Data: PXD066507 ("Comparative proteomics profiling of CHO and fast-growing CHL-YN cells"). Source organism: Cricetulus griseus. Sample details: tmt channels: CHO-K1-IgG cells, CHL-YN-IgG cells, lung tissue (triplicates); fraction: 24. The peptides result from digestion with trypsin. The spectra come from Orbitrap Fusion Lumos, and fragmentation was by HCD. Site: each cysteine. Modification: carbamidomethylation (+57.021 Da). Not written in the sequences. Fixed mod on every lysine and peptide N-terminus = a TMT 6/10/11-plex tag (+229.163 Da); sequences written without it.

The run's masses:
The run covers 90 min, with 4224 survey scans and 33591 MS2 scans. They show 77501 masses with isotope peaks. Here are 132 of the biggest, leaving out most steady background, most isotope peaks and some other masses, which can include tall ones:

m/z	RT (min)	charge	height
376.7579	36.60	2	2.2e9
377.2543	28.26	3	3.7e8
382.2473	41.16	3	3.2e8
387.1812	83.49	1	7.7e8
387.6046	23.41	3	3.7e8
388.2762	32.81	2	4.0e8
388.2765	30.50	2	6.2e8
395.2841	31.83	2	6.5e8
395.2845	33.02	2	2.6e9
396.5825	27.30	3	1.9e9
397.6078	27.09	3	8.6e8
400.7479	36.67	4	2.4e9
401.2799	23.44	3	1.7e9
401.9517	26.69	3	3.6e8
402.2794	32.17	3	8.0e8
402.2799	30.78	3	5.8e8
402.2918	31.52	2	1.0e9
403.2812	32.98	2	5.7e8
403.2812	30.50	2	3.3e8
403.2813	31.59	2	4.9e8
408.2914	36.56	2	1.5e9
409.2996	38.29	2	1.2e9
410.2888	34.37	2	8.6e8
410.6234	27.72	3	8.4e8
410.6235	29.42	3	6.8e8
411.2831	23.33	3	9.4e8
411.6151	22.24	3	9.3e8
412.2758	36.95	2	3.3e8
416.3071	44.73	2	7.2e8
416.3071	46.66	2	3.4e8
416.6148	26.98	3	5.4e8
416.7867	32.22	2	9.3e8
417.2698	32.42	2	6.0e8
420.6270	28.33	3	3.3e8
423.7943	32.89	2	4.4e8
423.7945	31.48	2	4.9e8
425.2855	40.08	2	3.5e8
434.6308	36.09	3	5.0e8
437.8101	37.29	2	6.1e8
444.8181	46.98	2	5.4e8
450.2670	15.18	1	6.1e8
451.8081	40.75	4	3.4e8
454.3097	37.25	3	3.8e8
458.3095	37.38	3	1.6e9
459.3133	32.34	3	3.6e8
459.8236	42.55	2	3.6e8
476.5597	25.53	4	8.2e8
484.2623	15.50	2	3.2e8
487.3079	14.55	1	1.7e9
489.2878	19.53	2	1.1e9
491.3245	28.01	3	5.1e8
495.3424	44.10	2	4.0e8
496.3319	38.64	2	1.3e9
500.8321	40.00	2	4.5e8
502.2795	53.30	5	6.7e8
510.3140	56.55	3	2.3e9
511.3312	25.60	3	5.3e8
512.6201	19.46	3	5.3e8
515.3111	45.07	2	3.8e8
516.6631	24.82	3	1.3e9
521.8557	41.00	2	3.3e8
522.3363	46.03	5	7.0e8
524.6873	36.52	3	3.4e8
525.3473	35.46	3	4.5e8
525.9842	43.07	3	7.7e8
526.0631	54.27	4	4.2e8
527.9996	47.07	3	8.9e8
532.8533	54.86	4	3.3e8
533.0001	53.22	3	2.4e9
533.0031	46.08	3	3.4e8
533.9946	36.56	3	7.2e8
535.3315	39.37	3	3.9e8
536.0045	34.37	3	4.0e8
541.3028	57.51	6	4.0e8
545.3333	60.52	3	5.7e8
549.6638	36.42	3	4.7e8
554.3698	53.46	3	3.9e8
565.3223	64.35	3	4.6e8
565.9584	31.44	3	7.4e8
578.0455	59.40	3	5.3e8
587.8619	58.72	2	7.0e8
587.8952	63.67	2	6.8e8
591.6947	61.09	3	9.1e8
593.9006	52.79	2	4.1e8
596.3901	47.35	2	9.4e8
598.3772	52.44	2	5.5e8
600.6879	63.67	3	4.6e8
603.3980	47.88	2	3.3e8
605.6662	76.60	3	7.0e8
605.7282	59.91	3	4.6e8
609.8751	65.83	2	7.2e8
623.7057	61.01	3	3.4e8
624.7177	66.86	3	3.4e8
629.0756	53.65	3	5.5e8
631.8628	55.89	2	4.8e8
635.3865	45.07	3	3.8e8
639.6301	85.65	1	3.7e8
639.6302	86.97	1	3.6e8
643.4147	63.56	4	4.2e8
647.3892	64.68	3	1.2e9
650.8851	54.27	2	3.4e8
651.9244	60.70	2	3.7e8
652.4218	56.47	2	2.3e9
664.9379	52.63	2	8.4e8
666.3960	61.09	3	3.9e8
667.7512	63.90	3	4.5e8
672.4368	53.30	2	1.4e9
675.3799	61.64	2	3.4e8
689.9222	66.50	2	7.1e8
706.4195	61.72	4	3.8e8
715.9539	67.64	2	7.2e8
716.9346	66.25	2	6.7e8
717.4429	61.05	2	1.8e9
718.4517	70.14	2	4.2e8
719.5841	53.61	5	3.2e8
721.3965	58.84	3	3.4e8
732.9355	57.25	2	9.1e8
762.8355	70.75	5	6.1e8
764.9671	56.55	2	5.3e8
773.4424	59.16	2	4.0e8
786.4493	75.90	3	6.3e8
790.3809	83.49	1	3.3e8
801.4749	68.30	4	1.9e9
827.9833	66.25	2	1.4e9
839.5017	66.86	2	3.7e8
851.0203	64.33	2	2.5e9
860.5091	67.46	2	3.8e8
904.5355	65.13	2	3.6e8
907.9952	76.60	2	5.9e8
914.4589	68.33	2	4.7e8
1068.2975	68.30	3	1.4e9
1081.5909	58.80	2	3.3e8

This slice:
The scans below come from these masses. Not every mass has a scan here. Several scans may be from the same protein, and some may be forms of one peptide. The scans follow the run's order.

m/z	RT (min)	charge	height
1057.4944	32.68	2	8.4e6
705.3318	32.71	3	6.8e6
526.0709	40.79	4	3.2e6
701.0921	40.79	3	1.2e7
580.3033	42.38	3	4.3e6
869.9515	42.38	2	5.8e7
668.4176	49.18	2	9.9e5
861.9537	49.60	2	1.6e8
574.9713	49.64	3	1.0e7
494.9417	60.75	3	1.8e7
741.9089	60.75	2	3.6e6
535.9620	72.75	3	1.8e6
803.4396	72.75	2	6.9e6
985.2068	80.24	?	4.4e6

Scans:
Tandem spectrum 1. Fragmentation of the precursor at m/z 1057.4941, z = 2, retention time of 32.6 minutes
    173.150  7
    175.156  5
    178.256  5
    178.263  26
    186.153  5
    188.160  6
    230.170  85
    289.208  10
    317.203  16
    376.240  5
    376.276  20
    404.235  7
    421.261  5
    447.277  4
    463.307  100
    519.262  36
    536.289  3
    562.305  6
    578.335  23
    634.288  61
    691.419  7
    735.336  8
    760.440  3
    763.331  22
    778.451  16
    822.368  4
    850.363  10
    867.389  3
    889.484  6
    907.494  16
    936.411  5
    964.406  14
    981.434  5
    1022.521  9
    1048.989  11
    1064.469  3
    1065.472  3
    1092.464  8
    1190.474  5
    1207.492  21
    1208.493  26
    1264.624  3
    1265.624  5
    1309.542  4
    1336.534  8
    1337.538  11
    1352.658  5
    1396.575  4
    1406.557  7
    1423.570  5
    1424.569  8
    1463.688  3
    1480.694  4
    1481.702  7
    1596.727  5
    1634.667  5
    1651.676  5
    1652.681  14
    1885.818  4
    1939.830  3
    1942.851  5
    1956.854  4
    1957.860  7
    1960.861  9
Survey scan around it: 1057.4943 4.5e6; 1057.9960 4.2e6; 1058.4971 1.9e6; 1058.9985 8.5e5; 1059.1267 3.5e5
Fragment assignments:
463.307,y2
230.170,tag ion
634.288,b4
519.262,b3
1208.493,b9 isotope
578.335,y3
763.331,b5
1207.492,b9
376.276,y1
907.494,y6
317.203,b1
778.451,y5
964.406,b7
1048.989,p-NH3++
1337.538,b10 isotope
289.208,a1
850.363,b6
1022.521,y7
1424.569,b11 isotope
1092.464,b8
735.336,a5
1336.534,b10
691.419,y4
404.235,b2
889.484,y6-H2O
376.240,a2
1423.570,b11
936.411,a7
1651.676,b13
1190.474,b9-NH3
1265.624,y9 isotope
822.368,a6
1480.694,y11
1065.472,a8 isotope
1064.469,a8
1264.624,y9
760.440,y5-H2O
Suggested sequence: SSDDESNQDESIDSK (prob. 99%)
From: Protein sel-1 homolog 1 (Sel1l, G3HA80)

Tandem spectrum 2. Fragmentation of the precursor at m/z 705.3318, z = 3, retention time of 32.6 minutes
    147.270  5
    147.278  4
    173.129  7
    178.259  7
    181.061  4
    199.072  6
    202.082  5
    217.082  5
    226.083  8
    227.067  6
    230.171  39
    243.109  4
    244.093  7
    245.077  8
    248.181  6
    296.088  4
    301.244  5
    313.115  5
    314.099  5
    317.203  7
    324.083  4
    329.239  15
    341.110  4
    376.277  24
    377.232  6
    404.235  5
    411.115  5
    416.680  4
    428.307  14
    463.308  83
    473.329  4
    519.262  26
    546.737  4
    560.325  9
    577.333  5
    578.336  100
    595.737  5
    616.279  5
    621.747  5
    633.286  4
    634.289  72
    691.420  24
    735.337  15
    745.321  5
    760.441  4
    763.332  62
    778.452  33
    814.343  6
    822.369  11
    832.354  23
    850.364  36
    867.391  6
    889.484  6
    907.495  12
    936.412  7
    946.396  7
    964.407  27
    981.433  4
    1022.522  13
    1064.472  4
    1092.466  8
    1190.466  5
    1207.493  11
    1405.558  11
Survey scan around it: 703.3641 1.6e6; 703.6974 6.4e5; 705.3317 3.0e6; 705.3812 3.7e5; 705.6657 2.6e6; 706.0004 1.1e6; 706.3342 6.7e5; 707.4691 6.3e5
The same neutral mass as scan 1, at another charge and at about the same time. Recurring here: scan 1's b9, y1, y2, y3, y4, y5, y6 and y7.
Fragment assignments:
578.336,y3
463.308,y2
634.289,b4
763.332,b5
230.171,tag ion
850.364,b6
778.452,y5
964.407,b7
519.262,b3
376.277,y1
691.420,y4
832.354,b6-H2O
735.337,a5
1022.522,y7
907.495,y6
822.369,a6
1207.493,b9
1405.558,b11-H2O
560.325,y3-H2O
1092.466,b8
245.077,int(DE)
936.412,a7
946.396,b7-H2O
317.203,b1
244.093,int(QD)
227.067,int(DE-H2O)
199.072,int(ES-H2O)
889.484,y6-H2O
217.082,int(ES)
1190.466,b9-NH3
202.082,int(SN)
745.321,b5-H2O
404.235,b2
616.279,b4-H2O
1064.472,a8
243.109,int(NQ)
760.441,y5-H2O
Suggested sequence: SSDDESNQDESIDSK (prob. 99%)
From: Protein sel-1 homolog 1 (Sel1l, G3HA80)

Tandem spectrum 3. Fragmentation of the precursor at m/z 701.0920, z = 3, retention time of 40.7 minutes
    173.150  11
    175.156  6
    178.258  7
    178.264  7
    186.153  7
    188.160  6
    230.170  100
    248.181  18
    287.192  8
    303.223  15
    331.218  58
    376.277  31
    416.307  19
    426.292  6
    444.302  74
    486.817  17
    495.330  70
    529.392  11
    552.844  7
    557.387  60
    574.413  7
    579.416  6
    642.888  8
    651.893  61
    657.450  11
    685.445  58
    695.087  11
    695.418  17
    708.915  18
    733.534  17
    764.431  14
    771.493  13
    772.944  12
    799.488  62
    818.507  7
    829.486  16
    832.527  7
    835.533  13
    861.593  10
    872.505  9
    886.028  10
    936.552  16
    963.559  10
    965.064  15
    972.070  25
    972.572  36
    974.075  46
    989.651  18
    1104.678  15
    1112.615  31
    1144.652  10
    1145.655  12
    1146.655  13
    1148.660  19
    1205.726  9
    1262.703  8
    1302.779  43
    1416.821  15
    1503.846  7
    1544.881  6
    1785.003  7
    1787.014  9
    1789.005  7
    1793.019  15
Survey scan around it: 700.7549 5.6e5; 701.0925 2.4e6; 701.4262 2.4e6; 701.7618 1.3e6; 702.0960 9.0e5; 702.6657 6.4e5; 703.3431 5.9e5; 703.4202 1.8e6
Fragment assignments:
230.170,tag ion
444.302,b2
495.330,y4++
799.488,b5
651.893,y7++
557.387,b3
331.218,b1
685.445,b4
1302.779,y7
1112.615,b8
376.277,y1
416.307,a2
708.915,y8++
989.651,y4
733.534,y2
695.418,p-NH3+++
486.817,y4-NH3++
829.486,y10++
303.223,a1
1104.678,y5
1416.821,y8
764.431,y9-NH3++
771.493,a5
772.944,y9++
657.450,a4
529.392,a3
695.087,p-H2O+++
861.593,y3
886.028,y11++
1205.726,y6
642.888,y7-H2O++
552.844,y5++
1544.881,y9
426.292,b2-H2O
Suggested sequence: TIIQNPTDQQKK (prob. 99%)
From: Proliferation-associated protein 2G4 (Pa2g4, G3HRK0)

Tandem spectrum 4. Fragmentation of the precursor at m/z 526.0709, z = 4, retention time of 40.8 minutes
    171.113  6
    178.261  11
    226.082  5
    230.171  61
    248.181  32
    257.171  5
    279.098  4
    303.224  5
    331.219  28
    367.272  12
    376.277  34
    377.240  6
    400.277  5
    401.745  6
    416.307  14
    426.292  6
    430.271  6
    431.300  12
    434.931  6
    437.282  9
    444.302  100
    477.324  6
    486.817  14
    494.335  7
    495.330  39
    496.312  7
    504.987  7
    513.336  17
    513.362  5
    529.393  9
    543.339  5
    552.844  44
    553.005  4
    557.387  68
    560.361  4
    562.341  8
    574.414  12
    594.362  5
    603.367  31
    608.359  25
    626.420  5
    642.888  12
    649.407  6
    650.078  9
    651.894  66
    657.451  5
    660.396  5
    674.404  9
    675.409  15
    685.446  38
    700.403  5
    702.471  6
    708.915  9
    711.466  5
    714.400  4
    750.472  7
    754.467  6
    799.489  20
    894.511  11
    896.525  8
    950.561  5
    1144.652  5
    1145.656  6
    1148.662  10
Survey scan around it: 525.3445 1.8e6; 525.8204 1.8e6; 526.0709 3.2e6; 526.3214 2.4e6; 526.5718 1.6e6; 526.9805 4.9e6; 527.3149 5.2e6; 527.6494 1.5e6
The same neutral mass as scan 3, in a different charge state and at about the same time. The peaks in common include scan 3's b3, b4, b5, y1, y4++, y5++, y7++ and y8++.
Fragment assignments:
444.302,b2
557.387,b3
651.894,y7++
230.171,tag ion
552.844,y5++
495.330,y4++
685.446,b4
376.277,y1
603.367,y6++
331.219,b1
799.489,b5
416.307,a2
486.817,y4-NH3++
431.300,y3++
367.272,y2++
642.888,y7-H2O++
529.393,a3
708.915,y8++
434.931,y7+++
426.292,b2-H2O
594.362,y6-H2O++
303.224,a1
657.451,a4
700.403,y8-NH3++
Suggested sequence: TIIQNPTDQQKK (prob. 99%)
From: Proliferation-associated protein 2G4 (Pa2g4, G3HRK0)

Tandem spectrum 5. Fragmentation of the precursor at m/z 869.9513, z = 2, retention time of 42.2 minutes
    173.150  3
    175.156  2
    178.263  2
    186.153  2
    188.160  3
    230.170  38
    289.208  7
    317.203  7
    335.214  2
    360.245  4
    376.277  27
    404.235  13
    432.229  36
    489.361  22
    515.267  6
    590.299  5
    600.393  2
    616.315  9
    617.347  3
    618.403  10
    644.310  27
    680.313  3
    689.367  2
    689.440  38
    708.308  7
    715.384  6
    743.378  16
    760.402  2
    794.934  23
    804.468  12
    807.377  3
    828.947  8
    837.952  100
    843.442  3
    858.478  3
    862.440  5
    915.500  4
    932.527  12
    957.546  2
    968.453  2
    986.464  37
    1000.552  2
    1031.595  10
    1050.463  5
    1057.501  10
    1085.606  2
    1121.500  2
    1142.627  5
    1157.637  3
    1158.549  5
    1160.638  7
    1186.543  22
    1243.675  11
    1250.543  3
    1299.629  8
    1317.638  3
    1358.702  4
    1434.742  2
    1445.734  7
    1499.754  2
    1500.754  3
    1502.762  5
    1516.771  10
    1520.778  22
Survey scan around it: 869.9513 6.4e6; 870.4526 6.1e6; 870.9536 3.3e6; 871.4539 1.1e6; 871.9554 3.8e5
Fragment assignments:
837.952,p-CH4SO++
230.170,tag ion
689.440,y4
986.464,b7-CH4SO
432.229,b2
644.310,b4-CH4SO
376.277,y1
489.361,y2
1186.543,b9-CH4SO
743.378,b5-CH4SO
404.235,a2
932.527,y6
804.468,y5
1243.675,y9-CH4SO
1057.501,b8-CH4SO
1031.595,y7
618.403,y3
1299.629,b10-CH4SO
317.203,b1
289.208,a1
1160.638,y8
708.308,b4
515.267,b3-CH4SO
1050.463,b7
1142.627,y8-H2O
915.500,y6-NH3
1358.702,y10-CH4SO
807.377,b5
1250.543,b9
680.313,a4
1121.500,b8
600.393,y3-H2O
Suggested sequence: SDM(ox)EVQDAELK (prob. 99%)
From: Proliferation-associated protein 2G4 (Pa2g4, G3HRK0)

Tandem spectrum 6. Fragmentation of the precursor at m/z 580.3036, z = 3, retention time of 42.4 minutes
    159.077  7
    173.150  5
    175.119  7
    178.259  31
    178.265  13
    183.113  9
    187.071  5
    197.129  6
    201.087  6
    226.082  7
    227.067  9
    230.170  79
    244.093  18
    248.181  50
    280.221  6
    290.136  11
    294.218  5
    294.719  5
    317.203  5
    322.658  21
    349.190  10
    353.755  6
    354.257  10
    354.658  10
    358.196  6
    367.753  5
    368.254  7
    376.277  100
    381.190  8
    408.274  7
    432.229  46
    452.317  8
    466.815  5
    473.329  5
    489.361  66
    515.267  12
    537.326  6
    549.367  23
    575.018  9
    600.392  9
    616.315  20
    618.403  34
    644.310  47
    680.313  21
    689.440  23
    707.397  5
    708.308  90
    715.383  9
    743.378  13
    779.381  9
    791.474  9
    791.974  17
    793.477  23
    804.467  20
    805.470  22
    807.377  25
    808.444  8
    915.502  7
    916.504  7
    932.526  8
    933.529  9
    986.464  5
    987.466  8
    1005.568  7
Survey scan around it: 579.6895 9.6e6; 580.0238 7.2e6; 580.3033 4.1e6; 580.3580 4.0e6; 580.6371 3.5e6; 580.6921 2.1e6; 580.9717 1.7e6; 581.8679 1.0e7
Same neutral mass as scan 5, in a different charge state and at about the same time. The peaks in common include scan 5's b4, b5, y1, y2, y3, y4, y5 and y6.
Fragment assignments:
376.277,y1
708.308,b4
230.170,tag ion
489.361,y2
644.310,b4-CH4SO
432.229,b2
618.403,y3
807.377,b5
689.440,y4
680.313,a4
804.467,y5
743.378,b5-CH4SO
515.267,b3-CH4SO
933.529,y6 isotope
779.381,a5
600.392,y3-H2O
932.526,y6
916.504,y6-NH3 isotope
915.502,y6-NH3
986.464,b7-CH4SO
317.203,b1
Suggested sequence: SDM(ox)EVQDAELK (prob. 99%)
From: Proliferation-associated protein 2G4 (Pa2g4, G3HRK0)

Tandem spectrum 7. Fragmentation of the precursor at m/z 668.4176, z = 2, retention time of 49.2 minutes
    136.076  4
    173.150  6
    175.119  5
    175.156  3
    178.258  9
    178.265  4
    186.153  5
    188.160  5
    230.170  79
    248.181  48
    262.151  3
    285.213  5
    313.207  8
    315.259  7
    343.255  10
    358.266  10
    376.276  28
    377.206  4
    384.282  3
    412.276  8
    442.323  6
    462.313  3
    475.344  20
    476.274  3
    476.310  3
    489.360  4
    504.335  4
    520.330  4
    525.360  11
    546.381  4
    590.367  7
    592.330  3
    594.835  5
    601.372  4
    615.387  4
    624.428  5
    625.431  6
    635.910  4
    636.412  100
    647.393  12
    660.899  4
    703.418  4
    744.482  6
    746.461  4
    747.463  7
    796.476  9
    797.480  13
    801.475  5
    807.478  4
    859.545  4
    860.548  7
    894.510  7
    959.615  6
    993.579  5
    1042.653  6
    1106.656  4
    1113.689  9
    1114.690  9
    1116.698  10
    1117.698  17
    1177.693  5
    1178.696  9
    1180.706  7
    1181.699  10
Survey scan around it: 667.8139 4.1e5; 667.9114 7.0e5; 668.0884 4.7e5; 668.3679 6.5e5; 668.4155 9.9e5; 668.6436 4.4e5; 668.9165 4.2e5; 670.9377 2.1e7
Fragment assignments:
230.170,tag ion
376.276,y1
343.255,b1
358.266,y1-H2O
894.510,y7
315.259,a1
442.323,b2
993.579,y8
520.330,y3
703.418,b5
807.478,y6
Suggested sequence: LVSSSLGSK (prob. 90%)
From: CLIP-associating protein 1 (A0A8C2LVA9)

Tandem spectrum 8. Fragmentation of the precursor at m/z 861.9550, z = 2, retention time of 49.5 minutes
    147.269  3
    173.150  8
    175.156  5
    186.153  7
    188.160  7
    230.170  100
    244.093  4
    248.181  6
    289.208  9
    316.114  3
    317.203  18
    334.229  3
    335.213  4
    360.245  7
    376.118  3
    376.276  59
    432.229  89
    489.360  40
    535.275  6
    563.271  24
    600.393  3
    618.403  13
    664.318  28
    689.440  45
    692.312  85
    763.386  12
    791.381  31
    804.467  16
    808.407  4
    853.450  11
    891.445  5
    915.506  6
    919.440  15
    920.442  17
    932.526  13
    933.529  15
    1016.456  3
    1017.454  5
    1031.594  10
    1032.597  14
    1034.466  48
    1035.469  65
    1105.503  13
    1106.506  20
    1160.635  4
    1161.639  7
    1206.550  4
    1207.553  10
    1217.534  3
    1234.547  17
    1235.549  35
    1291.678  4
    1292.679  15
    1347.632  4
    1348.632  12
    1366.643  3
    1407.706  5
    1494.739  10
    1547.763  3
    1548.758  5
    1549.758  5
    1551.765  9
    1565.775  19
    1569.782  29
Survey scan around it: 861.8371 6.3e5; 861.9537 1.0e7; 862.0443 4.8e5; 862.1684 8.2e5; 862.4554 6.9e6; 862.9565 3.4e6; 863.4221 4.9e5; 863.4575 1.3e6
Compared with scan 5, this peptide measures about 15.99 Da lighter. Recurring here: that scan's y1, y2, y3, y4, y5, y6, y7 and y8. Shifted by that mass: scan 5's b4 to 692.312, b5 to 791.381, b7 to 1034.466, b8 to 1105.503, b9 to 1234.547.
Fragment assignments:
230.170,tag ion
432.229,b2
692.312,b4
376.276,y1
1034.466,b7
689.440,y4
489.360,y2
791.381,b5
664.318,a4
563.271,b3
317.203,b1
1234.547,b9
920.442,b6 isotope
804.467,y5
933.529,y6 isotope
919.440,b6
618.403,y3
932.526,y6
1105.503,b8
763.386,a5
1031.594,y7
289.208,a1
915.506,y6-NH3
535.275,a3
891.445,a6
1291.678,y9
1206.550,a9
1160.635,y8
1347.632,b10
244.093,int(QD)
376.118,int(DME)
316.114,int(DAE)
600.393,y3-H2O
1016.456,b7-H2O
Suggested sequence: SDMEVQDAELK (prob. 99%)
From: Proliferation-associated protein 2G4 (Pa2g4, G3HRK0)

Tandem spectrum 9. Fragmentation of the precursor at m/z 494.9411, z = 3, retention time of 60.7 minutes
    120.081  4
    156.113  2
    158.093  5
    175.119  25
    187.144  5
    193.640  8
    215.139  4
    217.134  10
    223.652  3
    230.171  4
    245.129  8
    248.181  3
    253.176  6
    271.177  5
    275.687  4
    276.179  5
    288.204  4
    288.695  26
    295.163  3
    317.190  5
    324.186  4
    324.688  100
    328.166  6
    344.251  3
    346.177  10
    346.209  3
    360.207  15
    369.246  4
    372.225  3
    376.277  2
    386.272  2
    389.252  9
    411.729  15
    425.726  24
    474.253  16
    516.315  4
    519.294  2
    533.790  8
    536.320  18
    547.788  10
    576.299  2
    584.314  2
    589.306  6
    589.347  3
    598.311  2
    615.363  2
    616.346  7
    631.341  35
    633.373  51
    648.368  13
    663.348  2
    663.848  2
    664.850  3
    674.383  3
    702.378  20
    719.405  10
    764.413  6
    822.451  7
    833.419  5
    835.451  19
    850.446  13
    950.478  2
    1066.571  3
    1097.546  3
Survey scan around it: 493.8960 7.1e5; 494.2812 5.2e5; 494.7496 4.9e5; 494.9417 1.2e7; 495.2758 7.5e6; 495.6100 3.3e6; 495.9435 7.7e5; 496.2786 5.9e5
Fragment assignments:
324.688,b3++
633.373,y5
631.341,b3-NH3
175.119,y1
425.726,b5++
702.378,b4-NH3
835.451,y7
536.320,y4
474.253,b6++
360.207,b4++
648.368,b3
850.446,b5
547.788,b7++
217.134,int(PF-CO)
346.177,int(PFT)
719.405,b4
389.252,y3
193.640,b1++
245.129,int(PF)
616.346,y5-NH3
822.451,a5
589.306,b8-H2O++
328.166,int(PFT-H2O)
764.413,y6
833.419,b5-NH3
158.093,y1-NH3
317.190,y5++
271.177,y2-NH3
187.144,int(TL-CO)
230.171,tag ion
516.315,b2-NH3
120.081,imm F
215.139,int(TL)
288.204,y2
372.225,y3-NH3
1097.546,y9
386.272,b1
598.311,b8++
615.363,y5-H2O
950.478,y8
519.294,y4-NH3
Suggested sequence: RFDAMPFTLR (prob. 99%)
From: Proliferation-associated protein 2G4 (Pa2g4, G3HRK0)

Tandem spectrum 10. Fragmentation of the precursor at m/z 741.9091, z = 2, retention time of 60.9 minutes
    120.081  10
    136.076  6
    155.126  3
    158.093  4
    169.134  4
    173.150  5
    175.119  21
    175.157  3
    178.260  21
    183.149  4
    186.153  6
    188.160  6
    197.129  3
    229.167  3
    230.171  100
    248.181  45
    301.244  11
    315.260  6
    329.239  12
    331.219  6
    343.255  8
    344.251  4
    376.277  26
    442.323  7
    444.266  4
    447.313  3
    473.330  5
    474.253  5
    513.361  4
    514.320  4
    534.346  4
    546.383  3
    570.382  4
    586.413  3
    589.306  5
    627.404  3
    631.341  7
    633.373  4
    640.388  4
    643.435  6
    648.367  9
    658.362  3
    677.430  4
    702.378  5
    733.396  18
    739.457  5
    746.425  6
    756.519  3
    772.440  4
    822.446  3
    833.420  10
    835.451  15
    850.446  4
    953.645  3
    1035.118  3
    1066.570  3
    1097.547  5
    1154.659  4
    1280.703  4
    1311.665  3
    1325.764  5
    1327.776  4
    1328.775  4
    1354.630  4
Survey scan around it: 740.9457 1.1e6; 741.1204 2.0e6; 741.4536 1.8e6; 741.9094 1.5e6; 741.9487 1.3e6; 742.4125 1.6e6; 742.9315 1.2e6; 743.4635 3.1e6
The same neutral mass as scan 9, in a different charge state and at about the same time. The peaks in common include scan 9's b3, b5, b6++, y1, y5, y7 and y9.
Fragment assignments:
230.171,tag ion
175.119,y1
733.396,p-NH3++
835.451,y7
120.081,imm F
833.420,b5-NH3
648.367,b3
631.341,b3-NH3
1097.547,y9
589.306,b8-H2O++
474.253,b6++
702.378,b4-NH3
158.093,y1-NH3
850.446,b5
633.373,y5
822.446,a5
Suggested sequence: RFDAMPFTLR (prob. 99%)
From: Proliferation-associated protein 2G4 (Pa2g4, G3HRK0)

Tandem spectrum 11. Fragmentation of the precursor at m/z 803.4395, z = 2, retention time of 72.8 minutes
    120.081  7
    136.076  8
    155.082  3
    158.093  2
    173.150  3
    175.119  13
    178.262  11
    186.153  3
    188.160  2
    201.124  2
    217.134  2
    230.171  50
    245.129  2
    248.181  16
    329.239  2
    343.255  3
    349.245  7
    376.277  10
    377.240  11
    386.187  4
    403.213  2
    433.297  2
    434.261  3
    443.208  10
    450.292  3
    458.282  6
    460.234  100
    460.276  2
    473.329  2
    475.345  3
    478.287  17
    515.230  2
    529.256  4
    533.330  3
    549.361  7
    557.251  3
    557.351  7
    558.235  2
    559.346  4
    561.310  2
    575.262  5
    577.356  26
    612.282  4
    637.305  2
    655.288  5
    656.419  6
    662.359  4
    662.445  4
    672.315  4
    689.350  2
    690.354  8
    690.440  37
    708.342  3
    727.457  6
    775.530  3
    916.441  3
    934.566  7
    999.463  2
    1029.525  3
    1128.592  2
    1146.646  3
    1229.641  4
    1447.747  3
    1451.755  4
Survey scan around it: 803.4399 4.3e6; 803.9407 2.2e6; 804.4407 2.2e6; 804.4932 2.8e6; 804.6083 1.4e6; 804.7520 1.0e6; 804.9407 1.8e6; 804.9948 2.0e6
Fragment assignments:
460.234,y4
230.171,tag ion
690.440,b4
577.356,b3
478.287,b2
175.119,y1
377.240,b1
443.208,y4-NH3
120.081,imm F
349.245,a1
549.361,a3
934.566,b6
655.288,y6-NH3
575.262,y5
386.187,y3-NH3
672.315,y6
1229.641,y11
559.346,b3-H2O
662.445,a4
1146.646,b8
155.082,int(GP)
450.292,a2
916.441,y8
1029.525,y9
558.235,y5-NH3
201.124,int(TV)
158.093,y1-NH3
403.213,y3
460.276,b2-H2O
1128.592,y10
Suggested sequence: FTVLLMPN(deam)GPMR (prob. 99%)
From: Proliferation-associated protein 2G4 (Pa2g4, G3HRK0)

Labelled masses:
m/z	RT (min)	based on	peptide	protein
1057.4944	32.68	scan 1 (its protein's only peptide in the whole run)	SSDDESNQDESIDSK	Sel1l (rests on one peptide)
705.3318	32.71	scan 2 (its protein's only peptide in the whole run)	SSDDESNQDESIDSK	Sel1l (rests on one peptide)
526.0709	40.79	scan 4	TIIQNPTDQQKK	Pa2g4
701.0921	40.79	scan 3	TIIQNPTDQQKK	Pa2g4
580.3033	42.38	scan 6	SDM(ox)EVQDAELK	Pa2g4
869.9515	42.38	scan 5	SDM(ox)EVQDAELK	Pa2g4
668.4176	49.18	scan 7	LVSSSLGSK	CLIP-associating protein 1 (A0A8C2LVA9)
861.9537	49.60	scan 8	SDMEVQDAELK	Pa2g4
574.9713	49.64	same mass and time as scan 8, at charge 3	SDMEVQDAELK	Pa2g4
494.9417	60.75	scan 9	RFDAMPFTLR	Pa2g4
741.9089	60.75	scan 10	RFDAMPFTLR	Pa2g4
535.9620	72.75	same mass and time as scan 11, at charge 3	FTVLLMPN(deam)GPMR	Pa2g4
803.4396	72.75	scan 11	FTVLLMPN(deam)GPMR	Pa2g4
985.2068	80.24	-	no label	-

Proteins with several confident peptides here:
- Scans 3, 4, 5, 6, 8, 9, 10 and 11: 4 peptides of Proliferation-associated protein 2G4 (Pa2g4, G3HRK0). These scans cover residues 200-211, 272-281, 321-332 and 345-355 of its 394 residues.